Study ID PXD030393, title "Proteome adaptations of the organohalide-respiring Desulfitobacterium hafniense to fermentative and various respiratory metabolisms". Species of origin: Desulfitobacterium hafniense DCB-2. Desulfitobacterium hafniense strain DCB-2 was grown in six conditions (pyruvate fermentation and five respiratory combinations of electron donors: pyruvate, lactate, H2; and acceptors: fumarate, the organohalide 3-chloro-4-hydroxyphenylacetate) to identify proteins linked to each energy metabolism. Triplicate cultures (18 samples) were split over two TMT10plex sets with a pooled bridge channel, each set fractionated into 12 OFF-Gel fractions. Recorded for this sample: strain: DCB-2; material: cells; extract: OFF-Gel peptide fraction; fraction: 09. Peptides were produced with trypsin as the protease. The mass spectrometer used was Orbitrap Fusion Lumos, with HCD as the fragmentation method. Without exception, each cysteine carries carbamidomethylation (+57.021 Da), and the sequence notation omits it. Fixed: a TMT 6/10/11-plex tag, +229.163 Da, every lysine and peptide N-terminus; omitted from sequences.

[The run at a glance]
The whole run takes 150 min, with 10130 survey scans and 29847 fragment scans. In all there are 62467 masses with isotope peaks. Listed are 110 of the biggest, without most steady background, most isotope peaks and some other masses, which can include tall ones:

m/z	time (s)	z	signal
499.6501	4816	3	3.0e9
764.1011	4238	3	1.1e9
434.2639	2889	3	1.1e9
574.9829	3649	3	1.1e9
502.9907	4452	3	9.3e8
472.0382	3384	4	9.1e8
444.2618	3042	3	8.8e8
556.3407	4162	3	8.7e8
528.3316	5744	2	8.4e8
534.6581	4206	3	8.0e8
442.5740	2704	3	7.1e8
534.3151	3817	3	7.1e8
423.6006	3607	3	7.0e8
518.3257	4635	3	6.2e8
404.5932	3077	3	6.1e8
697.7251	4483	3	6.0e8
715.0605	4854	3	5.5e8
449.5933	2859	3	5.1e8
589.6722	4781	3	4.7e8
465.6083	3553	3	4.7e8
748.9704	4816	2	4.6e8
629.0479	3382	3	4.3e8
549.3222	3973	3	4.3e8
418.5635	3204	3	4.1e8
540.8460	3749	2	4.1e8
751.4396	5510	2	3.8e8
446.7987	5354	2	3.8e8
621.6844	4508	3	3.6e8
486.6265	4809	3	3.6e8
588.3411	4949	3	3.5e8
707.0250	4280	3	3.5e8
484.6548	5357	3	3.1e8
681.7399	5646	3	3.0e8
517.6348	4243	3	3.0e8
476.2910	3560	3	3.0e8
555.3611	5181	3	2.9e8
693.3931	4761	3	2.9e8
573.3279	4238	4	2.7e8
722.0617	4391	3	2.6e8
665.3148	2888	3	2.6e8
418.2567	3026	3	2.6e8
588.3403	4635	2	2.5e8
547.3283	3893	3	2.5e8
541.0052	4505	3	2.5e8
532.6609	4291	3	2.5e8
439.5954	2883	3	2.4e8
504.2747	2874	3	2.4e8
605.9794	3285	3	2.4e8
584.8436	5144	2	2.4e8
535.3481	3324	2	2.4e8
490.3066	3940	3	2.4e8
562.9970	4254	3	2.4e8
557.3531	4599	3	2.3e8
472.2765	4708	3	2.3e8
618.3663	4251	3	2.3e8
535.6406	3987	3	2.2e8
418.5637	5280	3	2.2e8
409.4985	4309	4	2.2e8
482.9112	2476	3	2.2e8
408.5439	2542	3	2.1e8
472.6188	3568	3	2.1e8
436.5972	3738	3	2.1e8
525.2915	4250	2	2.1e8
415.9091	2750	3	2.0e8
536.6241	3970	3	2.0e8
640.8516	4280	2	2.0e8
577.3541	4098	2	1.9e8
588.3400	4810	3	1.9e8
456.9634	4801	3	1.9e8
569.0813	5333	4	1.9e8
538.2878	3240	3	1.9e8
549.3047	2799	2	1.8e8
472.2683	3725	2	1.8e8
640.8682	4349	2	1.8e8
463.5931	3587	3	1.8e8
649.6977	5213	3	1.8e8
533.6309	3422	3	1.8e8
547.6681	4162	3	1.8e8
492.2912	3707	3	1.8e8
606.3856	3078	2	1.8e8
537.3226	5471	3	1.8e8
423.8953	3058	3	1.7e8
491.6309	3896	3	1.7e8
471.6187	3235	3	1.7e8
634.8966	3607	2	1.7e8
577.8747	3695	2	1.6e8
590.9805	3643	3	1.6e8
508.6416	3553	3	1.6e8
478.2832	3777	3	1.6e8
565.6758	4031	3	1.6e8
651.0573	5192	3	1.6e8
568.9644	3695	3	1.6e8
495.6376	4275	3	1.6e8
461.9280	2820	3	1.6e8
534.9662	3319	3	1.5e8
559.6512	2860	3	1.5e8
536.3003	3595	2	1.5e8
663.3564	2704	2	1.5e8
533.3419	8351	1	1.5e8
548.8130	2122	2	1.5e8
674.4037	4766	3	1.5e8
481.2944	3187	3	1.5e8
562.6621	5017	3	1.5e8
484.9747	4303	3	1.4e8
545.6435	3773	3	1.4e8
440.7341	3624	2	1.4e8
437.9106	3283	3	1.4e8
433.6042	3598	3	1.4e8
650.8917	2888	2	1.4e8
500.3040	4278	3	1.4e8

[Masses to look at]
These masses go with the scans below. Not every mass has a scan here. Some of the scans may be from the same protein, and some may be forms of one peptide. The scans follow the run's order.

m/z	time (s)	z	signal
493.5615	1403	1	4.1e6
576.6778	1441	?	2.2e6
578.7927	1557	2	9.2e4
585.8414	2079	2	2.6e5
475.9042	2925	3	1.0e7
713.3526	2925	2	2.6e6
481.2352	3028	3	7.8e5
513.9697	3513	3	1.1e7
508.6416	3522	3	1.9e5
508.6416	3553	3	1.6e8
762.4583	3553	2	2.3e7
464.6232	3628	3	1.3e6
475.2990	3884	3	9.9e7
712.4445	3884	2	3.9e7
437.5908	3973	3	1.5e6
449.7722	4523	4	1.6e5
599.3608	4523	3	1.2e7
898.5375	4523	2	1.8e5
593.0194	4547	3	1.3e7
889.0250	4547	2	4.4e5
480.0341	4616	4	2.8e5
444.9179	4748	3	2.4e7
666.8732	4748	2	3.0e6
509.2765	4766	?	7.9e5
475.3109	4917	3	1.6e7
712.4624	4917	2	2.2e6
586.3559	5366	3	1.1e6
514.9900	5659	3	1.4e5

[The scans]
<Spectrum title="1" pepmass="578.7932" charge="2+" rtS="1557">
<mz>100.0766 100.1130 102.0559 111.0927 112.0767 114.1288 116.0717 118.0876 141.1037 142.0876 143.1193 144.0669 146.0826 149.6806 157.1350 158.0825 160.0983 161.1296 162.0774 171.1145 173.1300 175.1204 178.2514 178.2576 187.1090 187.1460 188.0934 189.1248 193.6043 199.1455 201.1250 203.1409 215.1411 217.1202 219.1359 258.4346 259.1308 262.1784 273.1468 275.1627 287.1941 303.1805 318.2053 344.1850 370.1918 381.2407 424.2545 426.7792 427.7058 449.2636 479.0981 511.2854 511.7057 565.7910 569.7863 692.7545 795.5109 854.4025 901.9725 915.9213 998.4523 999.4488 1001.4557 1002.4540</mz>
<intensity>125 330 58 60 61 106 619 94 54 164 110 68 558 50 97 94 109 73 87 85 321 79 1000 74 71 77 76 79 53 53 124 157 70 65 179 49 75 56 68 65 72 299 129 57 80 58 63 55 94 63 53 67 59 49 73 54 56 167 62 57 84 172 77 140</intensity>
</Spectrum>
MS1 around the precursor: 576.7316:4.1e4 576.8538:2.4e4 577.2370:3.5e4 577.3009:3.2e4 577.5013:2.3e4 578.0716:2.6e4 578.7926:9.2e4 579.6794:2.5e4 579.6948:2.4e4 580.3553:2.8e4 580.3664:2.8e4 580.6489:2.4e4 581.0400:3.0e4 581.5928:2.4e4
Sequence: GHSGGNDAGR
Posterior probability: 65%
Next best: none
Interpreted peaks: 175.1204 is y1; 303.1805 is y3; 287.1941 is b1; 424.2545 is b2; 511.2854 is b3; 370.1918 is b6 2+; 854.4025 is b7; 427.7058 is b7 2+; 569.7863 is precursor-H2O 2+

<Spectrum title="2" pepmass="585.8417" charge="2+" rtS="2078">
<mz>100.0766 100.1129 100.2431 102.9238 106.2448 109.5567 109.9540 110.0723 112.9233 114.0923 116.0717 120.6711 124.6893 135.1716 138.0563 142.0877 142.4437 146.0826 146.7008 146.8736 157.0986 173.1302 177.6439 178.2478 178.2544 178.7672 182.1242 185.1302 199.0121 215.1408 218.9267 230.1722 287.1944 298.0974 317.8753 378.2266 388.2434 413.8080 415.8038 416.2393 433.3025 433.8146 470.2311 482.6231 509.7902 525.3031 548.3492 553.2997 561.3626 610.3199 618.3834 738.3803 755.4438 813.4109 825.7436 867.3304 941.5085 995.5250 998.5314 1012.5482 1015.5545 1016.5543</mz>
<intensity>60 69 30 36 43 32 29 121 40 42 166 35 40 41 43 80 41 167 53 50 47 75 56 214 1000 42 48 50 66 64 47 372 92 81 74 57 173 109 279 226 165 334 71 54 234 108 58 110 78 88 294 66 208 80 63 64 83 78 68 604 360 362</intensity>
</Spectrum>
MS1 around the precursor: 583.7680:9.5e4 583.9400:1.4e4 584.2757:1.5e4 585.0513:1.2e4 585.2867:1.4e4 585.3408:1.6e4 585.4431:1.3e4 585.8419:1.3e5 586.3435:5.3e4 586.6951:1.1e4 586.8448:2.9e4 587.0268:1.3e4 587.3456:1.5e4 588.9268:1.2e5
Sequence: GEHGQGK
Posterior probability: 95%
Next best: none
Interpreted peaks: 433.3025 is y2; 561.3626 is y3; 618.3834 is y4; 755.4438 is y5; 378.2266 is y5 2+; 287.1944 is b1; 416.2393 is b2; 553.2997 is b3; 610.3199 is b4; 738.3803 is b5; 388.2434 is a2; 525.3031 is a3; 110.0723 is immonium H; 230.1722 is intact tag

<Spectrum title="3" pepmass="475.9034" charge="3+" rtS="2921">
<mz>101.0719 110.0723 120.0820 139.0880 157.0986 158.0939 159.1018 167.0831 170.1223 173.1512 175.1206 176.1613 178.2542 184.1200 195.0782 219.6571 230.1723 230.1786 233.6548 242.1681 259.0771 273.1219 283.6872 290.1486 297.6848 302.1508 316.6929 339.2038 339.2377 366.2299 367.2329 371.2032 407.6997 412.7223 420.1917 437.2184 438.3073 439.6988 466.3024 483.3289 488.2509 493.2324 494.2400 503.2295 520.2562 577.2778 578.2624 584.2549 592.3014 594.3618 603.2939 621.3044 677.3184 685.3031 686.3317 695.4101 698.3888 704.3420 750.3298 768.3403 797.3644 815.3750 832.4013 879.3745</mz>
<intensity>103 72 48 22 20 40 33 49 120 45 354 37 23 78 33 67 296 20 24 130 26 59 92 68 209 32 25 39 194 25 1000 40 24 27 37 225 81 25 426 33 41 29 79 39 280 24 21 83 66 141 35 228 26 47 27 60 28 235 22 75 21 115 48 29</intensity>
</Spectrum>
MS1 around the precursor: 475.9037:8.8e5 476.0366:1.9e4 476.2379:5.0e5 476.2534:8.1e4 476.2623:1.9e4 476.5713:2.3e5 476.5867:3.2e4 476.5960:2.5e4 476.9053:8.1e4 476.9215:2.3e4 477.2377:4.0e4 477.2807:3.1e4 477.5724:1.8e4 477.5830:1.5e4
Sequence: HVQM(+15.99)TM(+15.99)FDR
Posterior probability: 99%
Next best: none
Interpreted peaks: 175.1206 is y1; 290.1486 is y2; 437.2184 is y3; 584.2549 is y4; 685.3031 is y5; 367.2329 is b1; 184.1200 is b1 2+; 466.3024 is b2; 233.6548 is b2 2+; 594.3618 is b3; 297.6848 is b3 2+; 371.2032 is b4 2+; 158.0939 is y1-NH3; 273.1219 is y2-NH3; 420.1917 is y3-NH3; 520.2562 is y4-CH4SO; 621.3044 is y5-CH4SO; 768.3403 is y6-CH4SO; 412.7223 is b5-H2O 2+; 339.2377 is a1; 438.3073 is a2; 101.0719 is immonium Q; 110.0723 is immonium H; 120.0820 is immonium F; 230.1723 is intact tag

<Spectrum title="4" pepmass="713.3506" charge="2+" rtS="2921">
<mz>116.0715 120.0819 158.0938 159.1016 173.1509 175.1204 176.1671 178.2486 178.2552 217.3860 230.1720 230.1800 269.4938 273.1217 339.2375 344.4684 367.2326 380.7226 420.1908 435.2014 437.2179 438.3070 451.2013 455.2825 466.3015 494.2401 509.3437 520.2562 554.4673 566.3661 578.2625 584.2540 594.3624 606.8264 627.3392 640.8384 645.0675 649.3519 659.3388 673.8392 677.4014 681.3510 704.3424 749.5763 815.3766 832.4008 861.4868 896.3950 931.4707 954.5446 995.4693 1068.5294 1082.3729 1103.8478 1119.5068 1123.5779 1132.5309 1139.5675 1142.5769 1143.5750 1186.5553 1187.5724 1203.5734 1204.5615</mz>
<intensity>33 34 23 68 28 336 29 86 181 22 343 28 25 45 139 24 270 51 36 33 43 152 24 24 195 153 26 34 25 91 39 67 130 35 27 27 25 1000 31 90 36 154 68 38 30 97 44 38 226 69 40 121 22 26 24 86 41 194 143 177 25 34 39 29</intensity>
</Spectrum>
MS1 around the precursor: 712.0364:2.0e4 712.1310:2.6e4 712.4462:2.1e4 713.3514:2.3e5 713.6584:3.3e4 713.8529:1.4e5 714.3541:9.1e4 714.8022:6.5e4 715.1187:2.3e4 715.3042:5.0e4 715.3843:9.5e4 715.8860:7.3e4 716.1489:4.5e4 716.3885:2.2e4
The same neutral mass as scan 3, in a different charge state and at about the same time. Recurring here: scan 3's b1, b2, b3, y1, y3 and y4.
Sequence: HVQM(+15.99)TM(+15.99)FDR
Posterior probability: 99%
Next best: none
Interpreted peaks: 175.1204 is y1; 437.2179 is y3; 584.2540 is y4; 367.2326 is b1; 466.3015 is b2; 594.3624 is b3; 158.0938 is y1-NH3; 273.1217 is y2-NH3; 420.1908 is y3-NH3; 520.2562 is y4-CH4SO; 896.3950 is y7-CH4SO; 995.4693 is y8-CH4SO; 677.4014 is b4-CH4SO; 339.2375 is a1; 438.3070 is a2; 566.3661 is a3; 681.3510 is precursor-CH4SO 2+; 704.3424 is precursor-H2O 2+; 120.0819 is immonium F; 230.1720 is intact tag

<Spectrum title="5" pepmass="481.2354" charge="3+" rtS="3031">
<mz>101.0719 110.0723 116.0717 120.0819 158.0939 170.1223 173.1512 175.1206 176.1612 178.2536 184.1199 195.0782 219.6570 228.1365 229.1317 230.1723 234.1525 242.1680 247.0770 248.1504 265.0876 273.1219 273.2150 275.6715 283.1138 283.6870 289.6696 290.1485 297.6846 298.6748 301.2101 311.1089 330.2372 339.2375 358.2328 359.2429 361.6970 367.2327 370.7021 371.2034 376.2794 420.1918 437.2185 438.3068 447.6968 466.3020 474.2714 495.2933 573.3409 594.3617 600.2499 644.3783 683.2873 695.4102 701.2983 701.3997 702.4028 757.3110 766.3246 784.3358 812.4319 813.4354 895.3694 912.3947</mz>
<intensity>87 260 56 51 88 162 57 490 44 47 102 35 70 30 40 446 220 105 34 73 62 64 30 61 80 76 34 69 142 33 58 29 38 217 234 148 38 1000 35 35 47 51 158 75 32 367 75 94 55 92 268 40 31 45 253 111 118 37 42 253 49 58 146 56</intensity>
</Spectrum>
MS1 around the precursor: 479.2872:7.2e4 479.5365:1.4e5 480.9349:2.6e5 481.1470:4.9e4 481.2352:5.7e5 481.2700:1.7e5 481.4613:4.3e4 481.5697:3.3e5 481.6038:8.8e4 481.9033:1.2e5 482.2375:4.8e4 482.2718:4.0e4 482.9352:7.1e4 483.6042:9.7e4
Relative to scan 3, the neutral mass is about 16.00 Da heavier. The peaks in common include scan 3's b1 2+, b2, b3, b3 2+, b4 2+, y1, y2 and y3. Moved by the same mass: scan 3's y4 to 600.2499, y5 to 701.2983.
Sequence: HVQM(+15.99)TM(+31.99)FDR
Posterior probability: 90%
Next best: none
Interpreted peaks: 175.1206 is y1; 290.1485 is y2; 437.2185 is y3; 600.2499 is y4; 701.2983 is y5; 367.2327 is b1; 184.1199 is b1 2+; 466.3020 is b2; 594.3617 is b3; 297.6846 is b3 2+; 371.2034 is b4 2+; 158.0939 is y1-NH3; 273.1219 is y2-NH3; 420.1918 is y3-NH3; 683.2873 is y5-H2O; 784.3358 is y6-CH4SO; 912.3947 is y7-CH4SO; 339.2375 is a1; 438.3068 is a2; 228.1365 is internal-VQ; 247.0770 is internal-TM(+31.99)-H2O; 265.0876 is internal-TM(+31.99); 283.1138 is internal-M(+31.99)F-CO; 311.1089 is internal-M(+31.99)F; 101.0719 is immonium Q; 110.0723 is immonium H; 120.0819 is immonium F; 230.1723 is intact tag

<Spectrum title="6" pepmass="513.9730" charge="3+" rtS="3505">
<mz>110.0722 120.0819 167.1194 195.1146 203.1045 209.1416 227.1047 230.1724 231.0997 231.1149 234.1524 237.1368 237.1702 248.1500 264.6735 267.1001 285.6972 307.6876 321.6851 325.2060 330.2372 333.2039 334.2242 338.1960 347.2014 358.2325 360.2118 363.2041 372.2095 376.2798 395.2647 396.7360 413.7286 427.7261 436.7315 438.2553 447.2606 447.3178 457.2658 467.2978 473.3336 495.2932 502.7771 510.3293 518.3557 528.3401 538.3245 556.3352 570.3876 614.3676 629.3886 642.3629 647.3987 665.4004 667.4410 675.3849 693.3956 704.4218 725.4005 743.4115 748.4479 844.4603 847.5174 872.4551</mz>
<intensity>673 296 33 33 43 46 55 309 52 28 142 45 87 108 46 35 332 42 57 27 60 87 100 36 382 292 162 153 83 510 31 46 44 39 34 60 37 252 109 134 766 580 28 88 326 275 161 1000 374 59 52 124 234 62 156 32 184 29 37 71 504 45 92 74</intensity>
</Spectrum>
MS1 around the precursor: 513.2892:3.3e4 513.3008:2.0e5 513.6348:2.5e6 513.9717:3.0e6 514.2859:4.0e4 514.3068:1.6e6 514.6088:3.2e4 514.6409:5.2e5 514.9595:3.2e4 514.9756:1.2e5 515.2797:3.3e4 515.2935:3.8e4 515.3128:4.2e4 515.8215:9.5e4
Sequence: none found

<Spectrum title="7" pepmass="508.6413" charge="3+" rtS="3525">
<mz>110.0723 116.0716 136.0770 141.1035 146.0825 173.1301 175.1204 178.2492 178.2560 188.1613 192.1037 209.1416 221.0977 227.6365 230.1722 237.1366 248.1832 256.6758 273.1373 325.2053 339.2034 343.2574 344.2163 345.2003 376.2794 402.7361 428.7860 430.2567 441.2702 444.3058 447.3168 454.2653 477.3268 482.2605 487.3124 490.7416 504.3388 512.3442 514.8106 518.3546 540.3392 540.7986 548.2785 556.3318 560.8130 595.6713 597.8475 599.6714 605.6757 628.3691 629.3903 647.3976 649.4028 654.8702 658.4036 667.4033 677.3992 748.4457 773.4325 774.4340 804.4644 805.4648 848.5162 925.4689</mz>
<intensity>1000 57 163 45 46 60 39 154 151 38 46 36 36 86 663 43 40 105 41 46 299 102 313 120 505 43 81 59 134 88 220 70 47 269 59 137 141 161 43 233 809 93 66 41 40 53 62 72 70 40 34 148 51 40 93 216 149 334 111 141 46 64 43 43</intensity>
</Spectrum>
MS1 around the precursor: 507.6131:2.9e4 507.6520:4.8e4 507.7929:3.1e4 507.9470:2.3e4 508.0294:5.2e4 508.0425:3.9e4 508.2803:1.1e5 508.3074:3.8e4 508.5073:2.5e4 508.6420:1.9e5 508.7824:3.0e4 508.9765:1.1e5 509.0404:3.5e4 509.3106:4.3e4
Sequence: NPVHVTEAAK
Posterior probability: 99%
Next best: none
Interpreted peaks: 376.2794 is y1; 447.3168 is y2; 518.3546 is y3; 647.3976 is y4; 748.4457 is y5; 344.2163 is b1; 441.2702 is b2; 540.3392 is b3; 677.3992 is b4; 339.2034 is b4 2+; 629.3903 is y4-H2O; 430.2567 is b6-H2O 2+; 512.3442 is a3; 649.4028 is a4; 209.1416 is internal-VH-CO; 237.1366 is internal-VH; 110.0723 is immonium H; 230.1722 is intact tag

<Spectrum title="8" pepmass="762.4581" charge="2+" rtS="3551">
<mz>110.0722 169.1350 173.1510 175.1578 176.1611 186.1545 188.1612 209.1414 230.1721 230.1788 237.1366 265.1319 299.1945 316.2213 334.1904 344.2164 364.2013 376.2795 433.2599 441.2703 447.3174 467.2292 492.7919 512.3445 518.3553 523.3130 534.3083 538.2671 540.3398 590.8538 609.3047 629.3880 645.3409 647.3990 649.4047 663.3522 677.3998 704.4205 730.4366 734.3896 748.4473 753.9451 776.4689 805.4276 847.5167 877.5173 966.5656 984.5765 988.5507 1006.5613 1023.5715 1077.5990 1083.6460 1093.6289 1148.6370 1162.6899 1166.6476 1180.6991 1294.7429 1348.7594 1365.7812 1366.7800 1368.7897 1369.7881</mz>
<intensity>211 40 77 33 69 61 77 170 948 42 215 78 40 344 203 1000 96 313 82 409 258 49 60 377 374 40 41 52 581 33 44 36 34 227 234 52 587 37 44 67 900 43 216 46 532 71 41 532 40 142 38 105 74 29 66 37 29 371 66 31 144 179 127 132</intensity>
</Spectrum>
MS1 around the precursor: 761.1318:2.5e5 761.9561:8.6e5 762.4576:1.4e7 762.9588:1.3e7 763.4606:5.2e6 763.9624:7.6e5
The same neutral mass as scan 7, in a different charge state and at about the same time. Recurring here: scan 7's b2, b3, b4, y1, y2, y3, y4 and y5.
Sequence: NPVHVTEAAK
Posterior probability: 99%
Next best: none
Interpreted peaks: 376.2795 is y1; 447.3174 is y2; 518.3553 is y3; 647.3990 is y4; 748.4473 is y5; 847.5167 is y6; 984.5765 is y7; 492.7919 is y7 2+; 1083.6460 is y8; 1180.6991 is y9; 590.8538 is y9 2+; 344.2164 is b1; 441.2703 is b2; 540.3398 is b3; 677.3998 is b4; 776.4689 is b5; 877.5173 is b6; 1006.5613 is b7; 1077.5990 is b8; 1148.6370 is b9; 629.3880 is y4-H2O; 730.4366 is y5-H2O; 966.5656 is y7-H2O; 1162.6899 is y9-H2O; 523.3130 is b3-NH3; 988.5507 is b7-H2O; 316.2213 is a1; 512.3445 is a3; 649.4047 is a4; 753.9451 is precursor-NH3 2+; 209.1414 is internal-VH-CO; 237.1366 is internal-VH; 334.1904 is internal-PVH; 433.2599 is internal-PVHV; 467.2292 is internal-HVTE; 534.3083 is internal-PVHVT; 663.3522 is internal-PVHVTE; 110.0722 is immonium H; 230.1721 is intact tag

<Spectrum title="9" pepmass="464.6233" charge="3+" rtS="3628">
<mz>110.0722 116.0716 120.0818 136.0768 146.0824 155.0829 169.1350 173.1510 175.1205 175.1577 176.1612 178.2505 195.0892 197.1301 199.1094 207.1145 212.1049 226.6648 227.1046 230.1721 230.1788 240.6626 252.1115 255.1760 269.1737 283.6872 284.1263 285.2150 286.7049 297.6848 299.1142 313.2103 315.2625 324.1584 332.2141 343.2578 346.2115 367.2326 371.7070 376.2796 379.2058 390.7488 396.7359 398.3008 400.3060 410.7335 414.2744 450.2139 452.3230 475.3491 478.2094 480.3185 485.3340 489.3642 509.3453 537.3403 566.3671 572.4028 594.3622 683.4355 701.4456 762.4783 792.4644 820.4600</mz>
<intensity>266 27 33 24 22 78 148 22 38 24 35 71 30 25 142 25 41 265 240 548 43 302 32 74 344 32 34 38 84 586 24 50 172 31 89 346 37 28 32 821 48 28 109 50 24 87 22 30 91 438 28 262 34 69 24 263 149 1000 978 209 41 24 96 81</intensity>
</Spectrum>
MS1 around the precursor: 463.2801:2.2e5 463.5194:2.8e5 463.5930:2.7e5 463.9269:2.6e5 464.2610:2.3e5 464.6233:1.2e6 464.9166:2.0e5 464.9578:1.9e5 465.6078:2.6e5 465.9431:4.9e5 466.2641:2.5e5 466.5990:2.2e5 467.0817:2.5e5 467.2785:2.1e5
Sequence: LHGGPQ(+0.98)PVK
Posterior probability: 99%
Next best: none
Interpreted peaks: 376.2796 is y1; 475.3491 is y2; 572.4028 is y3; 286.7049 is y3 2+; 701.4456 is y4; 343.2578 is b1; 480.3185 is b2; 240.6626 is b2 2+; 537.3403 is b3; 269.1737 is b3 2+; 594.3622 is b4; 297.6848 is b4 2+; 346.2115 is b5 2+; 820.4600 is b6; 410.7335 is b6 2+; 683.4355 is y4-H2O; 315.2625 is a1; 452.3230 is a2; 509.3453 is a3; 566.3671 is a4; 792.4644 is a6; 155.0829 is internal-GP; 169.1350 is internal-PV-CO; 195.0892 is internal-HG; 197.1301 is internal-PV; 199.1094 is internal-PQ(+0.98)-CO; 212.1049 is internal-GGP; 227.1046 is internal-PQ(+0.98); 252.1115 is internal-HGG; 284.1263 is internal-GPQ(+0.98); 324.1584 is internal-PQ(+0.98)P; 110.0722 is immonium H; 230.1721 is intact tag

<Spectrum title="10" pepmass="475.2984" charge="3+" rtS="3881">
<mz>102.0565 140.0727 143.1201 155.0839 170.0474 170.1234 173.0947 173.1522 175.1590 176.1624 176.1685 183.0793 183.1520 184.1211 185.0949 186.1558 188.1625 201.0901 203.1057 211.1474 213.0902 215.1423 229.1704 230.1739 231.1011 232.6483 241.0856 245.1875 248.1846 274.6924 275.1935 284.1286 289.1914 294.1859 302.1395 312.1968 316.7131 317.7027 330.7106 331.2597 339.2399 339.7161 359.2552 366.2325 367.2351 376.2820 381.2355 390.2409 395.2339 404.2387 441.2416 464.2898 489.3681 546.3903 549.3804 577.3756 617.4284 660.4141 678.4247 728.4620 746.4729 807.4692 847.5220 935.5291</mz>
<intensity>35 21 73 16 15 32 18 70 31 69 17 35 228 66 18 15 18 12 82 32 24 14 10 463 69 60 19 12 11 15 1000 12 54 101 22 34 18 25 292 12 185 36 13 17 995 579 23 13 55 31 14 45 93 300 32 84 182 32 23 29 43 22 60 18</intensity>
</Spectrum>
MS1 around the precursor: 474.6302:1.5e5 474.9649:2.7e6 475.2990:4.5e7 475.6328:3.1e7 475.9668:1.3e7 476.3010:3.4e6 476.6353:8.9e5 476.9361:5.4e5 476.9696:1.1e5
Sequence: HPLTEAGIK
Posterior probability: 99%
Next best: none
Interpreted peaks: 376.2820 is y1; 489.3681 is y2; 245.1875 is y2 2+; 546.3903 is y3; 617.4284 is y4; 746.4729 is y5; 847.5220 is y6; 367.2351 is b1; 184.1211 is b1 2+; 464.2898 is b2; 232.6483 is b2 2+; 577.3756 is b3; 289.1914 is b3 2+; 678.4247 is b4; 339.7161 is b4 2+; 807.4692 is b5; 404.2387 is b5 2+; 935.5291 is b7; 359.2552 is y1-NH3; 728.4620 is y5-H2O; 660.4141 is b4-H2O; 330.7106 is b4-H2O 2+; 395.2339 is b5-H2O 2+; 339.2399 is a1; 549.3804 is a3; 173.0947 is internal-EA-CO; 183.0793 is internal-EA-H2O; 183.1520 is internal-PL-CO; 201.0901 is internal-EA; 203.1057 is internal-TE-CO; 211.1474 is internal-PL; 213.0902 is internal-TE-H2O; 215.1423 is internal-LT; 231.1011 is internal-TE; 284.1286 is internal-TEA-H2O; 294.1859 is internal-PLT-H2O; 302.1395 is internal-TEA; 312.1968 is internal-PLT; 441.2416 is internal-PLTE; 102.0565 is immonium E; 230.1739 is intact tag

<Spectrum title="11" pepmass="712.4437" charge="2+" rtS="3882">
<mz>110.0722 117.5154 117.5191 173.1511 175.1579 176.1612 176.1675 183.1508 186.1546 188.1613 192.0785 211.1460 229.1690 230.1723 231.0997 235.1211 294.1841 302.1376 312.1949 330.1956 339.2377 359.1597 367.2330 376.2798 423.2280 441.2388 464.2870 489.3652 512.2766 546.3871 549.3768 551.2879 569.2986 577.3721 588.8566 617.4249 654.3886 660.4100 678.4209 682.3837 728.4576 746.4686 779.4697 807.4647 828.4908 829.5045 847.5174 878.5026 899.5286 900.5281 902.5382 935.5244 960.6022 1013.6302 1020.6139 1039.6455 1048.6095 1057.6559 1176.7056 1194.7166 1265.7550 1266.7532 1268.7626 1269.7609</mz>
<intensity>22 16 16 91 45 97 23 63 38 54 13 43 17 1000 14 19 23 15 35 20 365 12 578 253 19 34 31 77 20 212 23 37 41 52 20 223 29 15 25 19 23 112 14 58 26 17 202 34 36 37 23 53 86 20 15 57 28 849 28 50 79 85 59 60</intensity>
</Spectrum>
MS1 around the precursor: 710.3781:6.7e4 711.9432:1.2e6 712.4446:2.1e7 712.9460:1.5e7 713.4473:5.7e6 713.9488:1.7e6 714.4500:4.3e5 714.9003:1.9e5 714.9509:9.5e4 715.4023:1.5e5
The same neutral mass as scan 10, in a different charge state and at about the same time. Recurring here: scan 10's b5, b7, y1, y2, y3, y4, y5 and y6.
Sequence: HPLTEAGIK
Posterior probability: 99%
Next best: none
Interpreted peaks: 376.2798 is y1; 489.3652 is y2; 546.3871 is y3; 617.4249 is y4; 746.4686 is y5; 847.5174 is y6; 960.6022 is y7; 1057.6559 is y8; 367.2330 is b1; 464.2870 is b2; 577.3721 is b3; 678.4209 is b4; 807.4647 is b5; 878.5026 is b6; 935.5244 is b7; 1048.6095 is b8; 728.4576 is y5-H2O; 829.5045 is y6-H2O; 1039.6455 is y8-H2O; 660.4100 is b4-H2O; 339.2377 is a1; 549.3768 is a3; 779.4697 is a5; 1020.6139 is a8; 183.1508 is internal-PL-CO; 211.1460 is internal-PL; 231.0997 is internal-TE; 294.1841 is internal-PLT-H2O; 302.1376 is internal-TEA; 312.1949 is internal-PLT; 359.1597 is internal-TEAG; 441.2388 is internal-PLTE; 512.2766 is internal-PLTEA; 569.2986 is internal-PLTEAG; 110.0722 is immonium H; 230.1723 is intact tag

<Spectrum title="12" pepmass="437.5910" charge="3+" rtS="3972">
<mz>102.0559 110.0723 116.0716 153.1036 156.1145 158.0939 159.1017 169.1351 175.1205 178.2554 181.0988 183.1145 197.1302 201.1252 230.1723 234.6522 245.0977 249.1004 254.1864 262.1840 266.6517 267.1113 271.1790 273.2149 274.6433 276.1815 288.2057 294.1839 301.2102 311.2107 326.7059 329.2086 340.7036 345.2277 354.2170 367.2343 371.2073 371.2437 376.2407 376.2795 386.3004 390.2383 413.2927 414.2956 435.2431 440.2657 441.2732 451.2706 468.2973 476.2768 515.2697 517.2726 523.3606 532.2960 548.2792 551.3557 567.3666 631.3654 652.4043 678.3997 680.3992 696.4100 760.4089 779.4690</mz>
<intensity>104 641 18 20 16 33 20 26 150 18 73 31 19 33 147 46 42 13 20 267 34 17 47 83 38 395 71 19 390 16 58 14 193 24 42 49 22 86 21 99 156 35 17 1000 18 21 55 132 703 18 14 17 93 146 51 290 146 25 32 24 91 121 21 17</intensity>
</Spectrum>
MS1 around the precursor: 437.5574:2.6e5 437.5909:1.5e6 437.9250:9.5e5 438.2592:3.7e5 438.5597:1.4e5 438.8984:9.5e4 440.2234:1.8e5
Sequence: ALHEVPM(+15.99)IR
Posterior probability: 99%
Next best: none
Interpreted peaks: 175.1205 is y1; 288.2057 is y2; 435.2431 is y3; 532.2960 is y4; 266.6517 is y4 2+; 631.3654 is y5; 760.4089 is y6; 301.2102 is b1; 414.2956 is b2; 551.3557 is b3; 276.1815 is b3 2+; 680.3992 is b4; 340.7036 is b4 2+; 779.4690 is b5; 390.2383 is b5 2+; 158.0939 is y1-NH3; 271.1790 is y2-NH3; 371.2437 is y3-CH4SO; 468.2973 is y4-CH4SO; 515.2697 is y4-NH3; 234.6522 is y4-CH4SO 2+; 567.3666 is y5-CH4SO; 696.4100 is y6-CH4SO; 273.2149 is a1; 386.3004 is a2; 523.3606 is a3; 652.4043 is a4; 169.1351 is internal-VP-CO; 197.1302 is internal-VP; 245.0977 is internal-PM(+15.99); 249.1004 is internal-HE-H2O; 267.1113 is internal-HE; 102.0559 is immonium E; 110.0723 is immonium H; 230.1723 is intact tag

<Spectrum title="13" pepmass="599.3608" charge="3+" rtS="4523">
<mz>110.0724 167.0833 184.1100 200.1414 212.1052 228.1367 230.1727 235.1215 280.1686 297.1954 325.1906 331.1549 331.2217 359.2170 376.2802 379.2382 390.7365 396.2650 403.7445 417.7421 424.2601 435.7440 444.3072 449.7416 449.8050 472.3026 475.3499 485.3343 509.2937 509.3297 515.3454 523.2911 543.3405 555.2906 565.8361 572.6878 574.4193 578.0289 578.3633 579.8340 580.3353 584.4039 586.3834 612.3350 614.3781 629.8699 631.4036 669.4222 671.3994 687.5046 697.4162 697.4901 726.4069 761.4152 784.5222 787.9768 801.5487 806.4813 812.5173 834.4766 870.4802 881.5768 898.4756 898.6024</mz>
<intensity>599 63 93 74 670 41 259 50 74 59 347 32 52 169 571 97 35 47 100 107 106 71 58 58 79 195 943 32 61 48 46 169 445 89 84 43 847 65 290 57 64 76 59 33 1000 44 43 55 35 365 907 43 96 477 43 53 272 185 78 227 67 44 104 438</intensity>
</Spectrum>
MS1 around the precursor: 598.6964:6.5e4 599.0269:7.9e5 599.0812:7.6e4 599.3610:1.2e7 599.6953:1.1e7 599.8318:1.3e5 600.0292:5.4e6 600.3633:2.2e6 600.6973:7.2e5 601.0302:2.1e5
Sequence: ELAAM(+15.99)HPNIVVK
Posterior probability: 99%
Next best: none
Interpreted peaks: 376.2802 is y1; 475.3499 is y2; 574.4193 is y3; 687.5046 is y4; 801.5487 is y5; 898.6024 is y6; 449.8050 is y6 2+; 359.2170 is b1; 472.3026 is b2; 543.3405 is b3; 614.3781 is b4; 761.4152 is b5; 898.4756 is b6; 449.7416 is b6 2+; 555.2906 is b8 2+; 784.5222 is y5-NH3; 881.5768 is y6-NH3; 697.4162 is b5-CH4SO; 834.4766 is b6-CH4SO; 331.2217 is a1; 444.3072 is a2; 515.3454 is a3; 586.3834 is a4; 870.4802 is a6; 578.0289 is precursor-CH4SO 3+; 184.1100 is internal-PN-CO; 200.1414 is internal-NI-CO; 212.1052 is internal-PN; 228.1367 is internal-NI; 235.1215 is internal-HP; 325.1906 is internal-PNI; 424.2601 is internal-PNIV; 110.0724 is immonium H; 230.1727 is intact tag

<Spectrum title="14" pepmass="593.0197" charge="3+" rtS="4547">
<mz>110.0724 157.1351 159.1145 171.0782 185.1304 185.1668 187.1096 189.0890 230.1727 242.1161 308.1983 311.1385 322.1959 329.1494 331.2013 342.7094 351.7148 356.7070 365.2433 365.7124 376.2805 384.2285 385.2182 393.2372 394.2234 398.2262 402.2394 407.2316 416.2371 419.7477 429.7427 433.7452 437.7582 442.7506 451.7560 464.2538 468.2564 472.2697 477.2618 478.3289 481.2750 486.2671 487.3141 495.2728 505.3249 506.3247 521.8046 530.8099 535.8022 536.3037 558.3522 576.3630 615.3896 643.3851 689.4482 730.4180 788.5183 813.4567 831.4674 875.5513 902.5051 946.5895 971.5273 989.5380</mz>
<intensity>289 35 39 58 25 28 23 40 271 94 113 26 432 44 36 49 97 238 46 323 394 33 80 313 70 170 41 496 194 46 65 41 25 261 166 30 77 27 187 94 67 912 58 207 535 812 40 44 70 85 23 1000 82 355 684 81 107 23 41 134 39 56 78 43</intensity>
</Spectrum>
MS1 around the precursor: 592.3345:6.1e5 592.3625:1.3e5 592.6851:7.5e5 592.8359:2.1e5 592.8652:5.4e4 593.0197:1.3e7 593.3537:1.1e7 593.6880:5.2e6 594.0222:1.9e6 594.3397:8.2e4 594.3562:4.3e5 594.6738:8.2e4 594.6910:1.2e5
Sequence: YIHSTASVLAEK
Posterior probability: 99%
Next best: none
Interpreted peaks: 376.2805 is y1; 505.3249 is y2; 576.3630 is y3; 689.4482 is y4; 788.5183 is y5; 875.5513 is y6; 946.5895 is y7; 393.2372 is b1; 506.3247 is b2; 643.3851 is b3; 322.1959 is b3 2+; 730.4180 is b4; 365.7124 is b4 2+; 831.4674 is b5; 416.2371 is b5 2+; 902.5051 is b6; 451.7560 is b6 2+; 989.5380 is b7; 495.2728 is b7 2+; 487.3141 is y2-H2O; 558.3522 is y3-H2O; 356.7070 is b4-H2O 2+; 813.4567 is b5-H2O; 407.2316 is b5-H2O 2+; 442.7506 is b6-H2O 2+; 971.5273 is b7-H2O; 486.2671 is b7-H2O 2+; 535.8022 is b8-H2O 2+; 365.2433 is a1; 478.3289 is a2; 615.3896 is a3; 157.1351 is internal-LA-CO; 159.1145 is internal-SV-CO; 171.0782 is internal-ST-H2O; 185.1304 is internal-LA; 187.1096 is internal-SV; 189.0890 is internal-ST; 110.0724 is immonium H; 230.1727 is intact tag; 536.3037 is b8-H2O 2+ isotope

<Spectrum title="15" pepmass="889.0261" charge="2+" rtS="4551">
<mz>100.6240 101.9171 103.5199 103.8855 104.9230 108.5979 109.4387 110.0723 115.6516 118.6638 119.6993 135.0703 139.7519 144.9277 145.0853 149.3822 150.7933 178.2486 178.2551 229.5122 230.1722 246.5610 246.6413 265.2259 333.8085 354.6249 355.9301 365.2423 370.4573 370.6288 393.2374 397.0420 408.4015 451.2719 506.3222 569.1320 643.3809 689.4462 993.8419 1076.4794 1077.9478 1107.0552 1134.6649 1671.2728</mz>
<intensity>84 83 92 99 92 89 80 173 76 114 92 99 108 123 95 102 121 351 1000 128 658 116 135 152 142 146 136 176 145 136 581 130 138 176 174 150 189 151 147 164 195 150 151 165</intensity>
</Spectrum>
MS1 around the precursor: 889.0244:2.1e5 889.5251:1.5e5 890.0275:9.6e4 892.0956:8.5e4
The same neutral mass as scan 14, at another charge and at about the same time. Shared peaks include that scan's b1, b2, b3 and y4.
Sequence: YIHSTASVLAEK
Posterior probability: 90%
Next best: none
Interpreted peaks: 689.4462 is y4; 1134.6649 is y9; 393.2374 is b1; 506.3222 is b2; 643.3809 is b3; 365.2423 is a1; 110.0723 is immonium H; 230.1722 is intact tag

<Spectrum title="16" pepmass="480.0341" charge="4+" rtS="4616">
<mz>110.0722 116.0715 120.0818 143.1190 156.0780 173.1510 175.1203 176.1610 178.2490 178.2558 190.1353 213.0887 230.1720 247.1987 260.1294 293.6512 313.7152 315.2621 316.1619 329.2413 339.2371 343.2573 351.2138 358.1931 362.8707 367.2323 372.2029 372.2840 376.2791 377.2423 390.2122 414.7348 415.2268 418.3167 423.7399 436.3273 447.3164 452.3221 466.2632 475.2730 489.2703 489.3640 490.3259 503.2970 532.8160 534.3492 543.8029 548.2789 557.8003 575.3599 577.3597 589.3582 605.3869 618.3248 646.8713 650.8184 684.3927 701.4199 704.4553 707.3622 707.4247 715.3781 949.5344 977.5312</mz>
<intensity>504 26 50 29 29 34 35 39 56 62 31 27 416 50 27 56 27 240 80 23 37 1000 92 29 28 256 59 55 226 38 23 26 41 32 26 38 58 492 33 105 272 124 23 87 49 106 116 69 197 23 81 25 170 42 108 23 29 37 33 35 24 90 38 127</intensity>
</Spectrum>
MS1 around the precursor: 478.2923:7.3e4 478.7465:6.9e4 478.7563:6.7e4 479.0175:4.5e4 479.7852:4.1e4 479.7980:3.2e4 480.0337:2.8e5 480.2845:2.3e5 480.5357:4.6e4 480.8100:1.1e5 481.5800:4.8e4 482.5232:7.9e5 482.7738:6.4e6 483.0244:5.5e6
Sequence: RTVDFEHVVASAK
Posterior probability: 99%
Next best: none
Interpreted peaks: 376.2791 is y1; 447.3164 is y2; 534.3492 is y3; 605.3869 is y4; 704.4553 is y5; 701.4199 is b4; 351.2138 is b4 2+; 977.5312 is b6; 489.2703 is b6 2+; 557.8003 is b7 2+; 372.2029 is b7 3+; 684.3927 is b4-NH3; 949.5344 is a6; 110.0722 is immonium H; 120.0818 is immonium F; 230.1720 is intact tag

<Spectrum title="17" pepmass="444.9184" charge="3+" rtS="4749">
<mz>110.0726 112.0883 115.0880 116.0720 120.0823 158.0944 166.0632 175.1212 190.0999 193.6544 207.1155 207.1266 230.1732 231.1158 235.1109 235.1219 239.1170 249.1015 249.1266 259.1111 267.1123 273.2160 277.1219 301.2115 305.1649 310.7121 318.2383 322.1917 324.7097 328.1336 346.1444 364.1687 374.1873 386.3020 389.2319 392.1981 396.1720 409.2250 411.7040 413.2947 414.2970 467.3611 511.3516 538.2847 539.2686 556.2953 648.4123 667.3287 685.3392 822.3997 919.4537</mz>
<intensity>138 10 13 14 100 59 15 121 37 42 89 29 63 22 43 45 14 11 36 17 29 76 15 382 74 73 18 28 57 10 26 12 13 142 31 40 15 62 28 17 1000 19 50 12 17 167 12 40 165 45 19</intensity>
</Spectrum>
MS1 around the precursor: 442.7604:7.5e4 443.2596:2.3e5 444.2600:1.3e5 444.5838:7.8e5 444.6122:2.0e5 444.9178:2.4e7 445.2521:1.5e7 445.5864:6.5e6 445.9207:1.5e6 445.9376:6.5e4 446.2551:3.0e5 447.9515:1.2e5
Sequence: AIPHEFSFR
Posterior probability: 99%
Next best: none
Interpreted peaks: 175.1212 is y1; 322.1917 is y2; 409.2250 is y3; 556.2953 is y4; 685.3392 is y5; 822.3997 is y6; 411.7040 is y6 2+; 919.4537 is y7; 301.2115 is b1; 414.2970 is b2; 511.3516 is b3; 648.4123 is b4; 324.7097 is b4 2+; 389.2319 is b5 2+; 158.0944 is y1-NH3; 305.1649 is y2-NH3; 392.1981 is y3-NH3; 538.2847 is y4-H2O; 539.2686 is y4-NH3; 667.3287 is y5-H2O; 273.2160 is a1; 386.3020 is a2; 207.1155 is internal-FS-CO; 207.1266 is internal-PH-CO; 235.1109 is internal-FS; 235.1219 is internal-PH; 239.1170 is internal-HE-CO; 249.1015 is internal-HE-H2O; 249.1266 is internal-EF-CO; 259.1111 is internal-EF-H2O; 267.1123 is internal-HE; 277.1219 is internal-EF; 364.1687 is internal-PHE; 110.0726 is immonium H; 112.0883 is immonium R-NH3; 120.0823 is immonium F; 230.1732 is intact tag

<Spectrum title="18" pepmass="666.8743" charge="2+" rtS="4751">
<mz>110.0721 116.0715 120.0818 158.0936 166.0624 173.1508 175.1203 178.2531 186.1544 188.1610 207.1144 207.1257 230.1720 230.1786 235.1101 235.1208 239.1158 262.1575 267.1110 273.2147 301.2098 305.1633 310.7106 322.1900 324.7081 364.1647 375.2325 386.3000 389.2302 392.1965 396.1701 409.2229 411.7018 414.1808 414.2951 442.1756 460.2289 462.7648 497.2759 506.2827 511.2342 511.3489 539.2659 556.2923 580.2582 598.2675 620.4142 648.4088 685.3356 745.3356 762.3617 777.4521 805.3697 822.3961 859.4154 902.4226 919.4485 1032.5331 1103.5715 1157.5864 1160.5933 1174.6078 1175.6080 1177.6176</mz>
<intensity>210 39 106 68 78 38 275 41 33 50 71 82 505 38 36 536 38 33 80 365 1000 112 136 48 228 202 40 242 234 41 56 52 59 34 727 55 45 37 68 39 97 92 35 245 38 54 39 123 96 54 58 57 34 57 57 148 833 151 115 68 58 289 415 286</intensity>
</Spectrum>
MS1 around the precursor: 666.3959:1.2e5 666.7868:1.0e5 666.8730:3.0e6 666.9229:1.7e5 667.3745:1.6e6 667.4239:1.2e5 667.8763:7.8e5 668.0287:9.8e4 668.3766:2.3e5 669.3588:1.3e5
The same neutral mass as scan 17, at another charge and at about the same time. Recurring here: that scan's y1, y2, y3, y4, y5, y6, y6 2+ and y7.
Sequence: AIPHEFSFR
Posterior probability: 99%
Next best: none
Interpreted peaks: 175.1203 is y1; 322.1900 is y2; 409.2229 is y3; 556.2923 is y4; 685.3356 is y5; 822.3961 is y6; 411.7018 is y6 2+; 919.4485 is y7; 460.2289 is y7 2+; 1032.5331 is y8; 301.2098 is b1; 414.2951 is b2; 511.3489 is b3; 648.4088 is b4; 324.7081 is b4 2+; 777.4521 is b5; 389.2302 is b5 2+; 462.7648 is b6 2+; 506.2827 is b7 2+; 158.0936 is y1-NH3; 305.1633 is y2-NH3; 392.1965 is y3-NH3; 539.2659 is y4-NH3; 805.3697 is y6-NH3; 902.4226 is y7-NH3; 497.2759 is b7-H2O 2+; 273.2147 is a1; 386.3000 is a2; 620.4142 is a4; 207.1144 is internal-FS-CO; 207.1257 is internal-PH-CO; 235.1101 is internal-FS; 235.1208 is internal-PH; 239.1158 is internal-HE-CO; 267.1110 is internal-HE; 364.1647 is internal-PHE; 396.1701 is internal-HEF-H2O; 414.1808 is internal-HEF; 511.2342 is internal-PHEF; 598.2675 is internal-PHEFS; 745.3356 is internal-PHEFSF; 110.0721 is immonium H; 120.0818 is immonium F; 230.1720 is intact tag

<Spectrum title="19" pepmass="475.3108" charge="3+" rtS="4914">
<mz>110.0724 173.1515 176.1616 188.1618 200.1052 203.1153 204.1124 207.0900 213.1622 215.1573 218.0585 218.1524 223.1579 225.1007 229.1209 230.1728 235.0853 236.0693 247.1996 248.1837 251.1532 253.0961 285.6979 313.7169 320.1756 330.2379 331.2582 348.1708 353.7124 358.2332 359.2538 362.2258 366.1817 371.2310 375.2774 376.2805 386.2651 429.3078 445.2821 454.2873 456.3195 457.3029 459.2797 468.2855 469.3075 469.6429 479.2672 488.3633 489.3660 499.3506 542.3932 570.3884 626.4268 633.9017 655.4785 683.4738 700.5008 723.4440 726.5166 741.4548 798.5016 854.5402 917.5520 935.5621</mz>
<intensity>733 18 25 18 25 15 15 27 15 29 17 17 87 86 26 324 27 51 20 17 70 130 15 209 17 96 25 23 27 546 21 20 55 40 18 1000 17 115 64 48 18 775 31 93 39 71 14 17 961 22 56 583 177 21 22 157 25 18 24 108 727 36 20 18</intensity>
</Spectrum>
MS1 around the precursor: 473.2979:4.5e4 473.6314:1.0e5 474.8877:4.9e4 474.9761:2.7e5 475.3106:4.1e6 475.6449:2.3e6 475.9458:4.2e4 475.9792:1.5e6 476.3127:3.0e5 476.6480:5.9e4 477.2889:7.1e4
Sequence: QVLLDHLK
Posterior probability: 99%
Next best: none
Interpreted peaks: 376.2805 is y1; 489.3660 is y2; 626.4268 is y3; 313.7169 is y3 2+; 741.4548 is y4; 371.2310 is y4 2+; 854.5402 is y5; 358.2332 is b1; 457.3029 is b2; 570.3884 is b3; 683.4738 is b4; 798.5016 is b5; 935.5621 is b6; 468.2855 is b6 2+; 359.2538 is y1-NH3; 723.4440 is y4-H2O; 362.2258 is y4-H2O 2+; 917.5520 is b6-H2O; 459.2797 is b6-H2O 2+; 330.2379 is a1; 429.3078 is a2; 542.3932 is a3; 655.4785 is a4; 469.3075 is precursor-H2O 3+; 213.1622 is internal-VL; 223.1579 is internal-HL-CO; 225.1007 is internal-DH-CO; 229.1209 is internal-LD; 251.1532 is internal-HL; 253.0961 is internal-DH; 366.1817 is internal-LDH; 479.2672 is internal-LLDH; 110.0724 is immonium H; 230.1728 is intact tag

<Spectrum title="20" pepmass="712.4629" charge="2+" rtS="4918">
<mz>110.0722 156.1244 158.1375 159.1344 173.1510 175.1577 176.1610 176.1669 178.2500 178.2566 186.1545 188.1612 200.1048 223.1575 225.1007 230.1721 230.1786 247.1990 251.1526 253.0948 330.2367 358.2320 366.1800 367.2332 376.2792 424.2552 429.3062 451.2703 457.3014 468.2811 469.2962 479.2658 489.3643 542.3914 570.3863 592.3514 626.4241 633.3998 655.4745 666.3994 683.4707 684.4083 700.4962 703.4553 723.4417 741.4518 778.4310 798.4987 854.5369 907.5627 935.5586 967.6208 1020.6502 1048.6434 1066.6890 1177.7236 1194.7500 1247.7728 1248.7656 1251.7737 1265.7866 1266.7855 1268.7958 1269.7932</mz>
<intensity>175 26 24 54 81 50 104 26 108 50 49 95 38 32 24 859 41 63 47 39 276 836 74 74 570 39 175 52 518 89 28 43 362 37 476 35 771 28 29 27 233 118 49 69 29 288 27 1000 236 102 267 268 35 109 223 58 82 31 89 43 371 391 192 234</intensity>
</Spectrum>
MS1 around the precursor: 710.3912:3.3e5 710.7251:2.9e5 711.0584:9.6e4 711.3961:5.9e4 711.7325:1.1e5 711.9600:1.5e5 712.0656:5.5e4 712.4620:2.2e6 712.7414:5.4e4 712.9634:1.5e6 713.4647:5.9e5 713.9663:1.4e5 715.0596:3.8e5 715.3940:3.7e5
The same neutral mass as scan 19, at another charge and at about the same time. Shared peaks include that scan's b5, b6, b6 2+, y1, y2, y3, y4 and y5.
Sequence: QVLLDHLK
Posterior probability: 99%
Next best: none
Interpreted peaks: 376.2792 is y1; 489.3643 is y2; 626.4241 is y3; 741.4518 is y4; 854.5369 is y5; 967.6208 is y6; 1066.6890 is y7; 358.2320 is b1; 457.3014 is b2; 570.3863 is b3; 683.4707 is b4; 798.4987 is b5; 935.5586 is b6; 468.2811 is b6 2+; 1048.6434 is b7; 723.4417 is y4-H2O; 330.2367 is a1; 429.3062 is a2; 542.3914 is a3; 655.4745 is a4; 907.5627 is a6; 1020.6502 is a7; 703.4553 is precursor-H2O 2+; 223.1575 is internal-HL-CO; 225.1007 is internal-DH-CO; 251.1526 is internal-HL; 253.0948 is internal-DH; 366.1800 is internal-LDH; 479.2658 is internal-LLDH; 110.0722 is immonium H; 230.1721 is intact tag

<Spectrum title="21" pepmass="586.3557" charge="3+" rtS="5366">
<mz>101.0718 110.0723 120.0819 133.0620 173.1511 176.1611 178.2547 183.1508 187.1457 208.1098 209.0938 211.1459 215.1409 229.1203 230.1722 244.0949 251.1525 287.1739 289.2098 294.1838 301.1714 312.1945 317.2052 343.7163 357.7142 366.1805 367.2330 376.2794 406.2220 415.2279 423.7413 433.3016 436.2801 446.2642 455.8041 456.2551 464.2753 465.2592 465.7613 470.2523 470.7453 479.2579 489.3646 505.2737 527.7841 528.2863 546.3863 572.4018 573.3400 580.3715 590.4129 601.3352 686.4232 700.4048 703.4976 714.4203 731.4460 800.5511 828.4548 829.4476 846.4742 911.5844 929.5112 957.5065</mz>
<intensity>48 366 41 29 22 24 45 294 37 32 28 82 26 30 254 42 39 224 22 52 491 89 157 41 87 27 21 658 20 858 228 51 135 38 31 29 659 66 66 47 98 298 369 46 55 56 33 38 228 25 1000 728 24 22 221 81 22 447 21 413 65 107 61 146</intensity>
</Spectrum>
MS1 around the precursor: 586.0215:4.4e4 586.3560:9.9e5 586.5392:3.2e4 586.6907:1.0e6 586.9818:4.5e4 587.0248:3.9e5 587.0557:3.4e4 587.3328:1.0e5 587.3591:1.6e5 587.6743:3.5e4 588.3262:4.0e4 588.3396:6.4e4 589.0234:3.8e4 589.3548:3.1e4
Sequence: SFHLDQPITIK
Posterior probability: 99%
Next best: none
Interpreted peaks: 376.2794 is y1; 489.3646 is y2; 590.4129 is y3; 703.4976 is y4; 800.5511 is y5; 317.2052 is b1; 464.2753 is b2; 601.3352 is b3; 301.1714 is b3 2+; 714.4203 is b4; 357.7142 is b4 2+; 829.4476 is b5; 415.2279 is b5 2+; 957.5065 is b6; 479.2579 is b6 2+; 527.7841 is b7 2+; 572.4018 is y3-H2O; 911.5844 is y6-NH3; 455.8041 is y6-H2O 2+; 446.2642 is b2-H2O; 406.2220 is b5-H2O 2+; 470.2523 is b6-H2O 2+; 470.7453 is b6-NH3 2+; 289.2098 is a1; 436.2801 is a2; 573.3400 is a3; 686.4232 is a4; 929.5112 is a6; 183.1508 is internal-PI-CO; 187.1457 is internal-IT-CO; 211.1459 is internal-PI; 215.1409 is internal-IT; 229.1203 is internal-LD; 244.0949 is internal-DQ; 251.1525 is internal-HL; 294.1838 is internal-PIT-H2O; 312.1945 is internal-PIT; 366.1805 is internal-HLD; 101.0718 is immonium Q; 110.0723 is immonium H; 120.0819 is immonium F; 230.1722 is intact tag; 528.2863 is b7 2+ isotope

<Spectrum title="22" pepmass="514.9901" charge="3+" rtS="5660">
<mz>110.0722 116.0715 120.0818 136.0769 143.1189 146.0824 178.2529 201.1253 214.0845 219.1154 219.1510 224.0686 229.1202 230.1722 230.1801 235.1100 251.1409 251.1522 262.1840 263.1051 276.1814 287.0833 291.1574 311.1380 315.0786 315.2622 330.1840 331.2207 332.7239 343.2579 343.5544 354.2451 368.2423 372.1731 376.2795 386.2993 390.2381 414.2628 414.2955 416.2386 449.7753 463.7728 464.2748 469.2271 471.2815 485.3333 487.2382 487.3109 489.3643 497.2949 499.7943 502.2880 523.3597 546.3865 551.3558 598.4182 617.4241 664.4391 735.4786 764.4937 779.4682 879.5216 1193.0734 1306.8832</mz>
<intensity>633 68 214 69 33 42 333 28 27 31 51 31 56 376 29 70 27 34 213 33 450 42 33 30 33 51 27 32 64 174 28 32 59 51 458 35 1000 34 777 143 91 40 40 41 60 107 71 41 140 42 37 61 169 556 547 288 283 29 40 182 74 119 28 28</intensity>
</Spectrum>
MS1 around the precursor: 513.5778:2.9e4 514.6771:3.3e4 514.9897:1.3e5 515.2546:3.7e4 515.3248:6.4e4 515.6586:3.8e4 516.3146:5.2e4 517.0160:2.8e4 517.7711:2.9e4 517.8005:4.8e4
Sequence: IAHLDFAGLK
Posterior probability: 99%
Next best: none
Interpreted peaks: 376.2795 is y1; 489.3643 is y2; 546.3865 is y3; 617.4241 is y4; 764.4937 is y5; 879.5216 is y6; 343.2579 is b1; 414.2955 is b2; 551.3558 is b3; 276.1814 is b3 2+; 664.4391 is b4; 332.7239 is b4 2+; 779.4682 is b5; 390.2381 is b5 2+; 463.7728 is b6 2+; 315.2622 is a1; 386.2993 is a2; 523.3597 is a3; 201.1253 is internal-LD-CO; 219.1154 is internal-FA; 229.1202 is internal-LD; 235.1100 is internal-DF-CO; 251.1522 is internal-HL; 263.1051 is internal-DF; 110.0722 is immonium H; 120.0818 is immonium F; 230.1722 is intact tag; 464.2748 is b6 2+ isotope

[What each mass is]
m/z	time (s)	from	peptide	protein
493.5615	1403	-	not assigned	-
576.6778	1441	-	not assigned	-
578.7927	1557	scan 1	GHSGGNDAGR (uncertain)	Peptidase M42 family protein (B8FX72), if the peptide is right
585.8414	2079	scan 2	GEHGQGK	obg
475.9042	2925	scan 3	HVQM(+15.99)TM(+15.99)FDR	obg
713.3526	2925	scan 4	HVQM(+15.99)TM(+15.99)FDR	obg
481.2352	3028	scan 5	HVQM(+15.99)TM(+31.99)FDR	obg
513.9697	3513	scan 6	not assigned	-
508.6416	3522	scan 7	NPVHVTEAAK	tal
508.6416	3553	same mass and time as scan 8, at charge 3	NPVHVTEAAK	tal
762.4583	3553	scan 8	NPVHVTEAAK	tal
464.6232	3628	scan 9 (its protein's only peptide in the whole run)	LHGGPQ(+0.98)PVK	hisS (rests on one peptide)
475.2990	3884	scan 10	HPLTEAGIK	tal
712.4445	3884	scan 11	HPLTEAGIK	tal
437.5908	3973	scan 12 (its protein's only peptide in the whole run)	ALHEVPM(+15.99)IR	2-hydroxyglutaryl-CoA dehydratase D-component (B8FZT6) (rests on one peptide)
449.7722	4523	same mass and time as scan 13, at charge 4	ELAAM(+15.99)HPNIVVK	tal
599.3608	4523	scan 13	ELAAM(+15.99)HPNIVVK	tal
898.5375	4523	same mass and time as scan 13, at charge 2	ELAAM(+15.99)HPNIVVK	tal
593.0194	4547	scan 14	YIHSTASVLAEK	Peptidase M42 family protein (B8FX72)
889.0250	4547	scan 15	YIHSTASVLAEK	Peptidase M42 family protein (B8FX72)
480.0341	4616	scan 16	RTVDFEHVVASAK	DegV family protein (B8FXC1)
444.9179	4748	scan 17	AIPHEFSFR	Peptidase M42 family protein (B8FX72)
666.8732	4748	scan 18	AIPHEFSFR	Peptidase M42 family protein (B8FX72)
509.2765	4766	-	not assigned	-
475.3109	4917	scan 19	QVLLDHLK	DegV family protein (B8FXC1)
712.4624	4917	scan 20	QVLLDHLK	DegV family protein (B8FXC1)
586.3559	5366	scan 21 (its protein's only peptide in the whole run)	SFHLDQPITIK	Uncharacterized protein (B8FNW9) (rests on one peptide)
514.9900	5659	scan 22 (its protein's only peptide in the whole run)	IAHLDFAGLK	Radical SAM domain protein (B8FR24) (rests on one peptide)

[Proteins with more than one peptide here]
- Scans 2, 3, 4 and 5: 2 peptides of GTPase Obg (obg, B8FUR9). These scans cover residues 69-75 and 374-382 of its 424 residues.
- Scans 7, 8, 10, 11 and 13: 3 peptides of Probable transaldolase (tal, B8FZ81). These scans cover residues 72-83, 167-176 and 195-203 of its 213 residues.
- Scans 14, 15, 17 and 18: 2 peptides of Peptidase M42 family protein (Dhaf_2767, B8FX72). These scans cover residues 305-316 and 331-339 of its 339 residues. Scan 1 may belong here too.
- Scans 16, 19 and 20: 2 peptides of DegV family protein (Dhaf_2816, B8FXC1). These scans cover residues 144-156 and 223-230 of its 293 residues.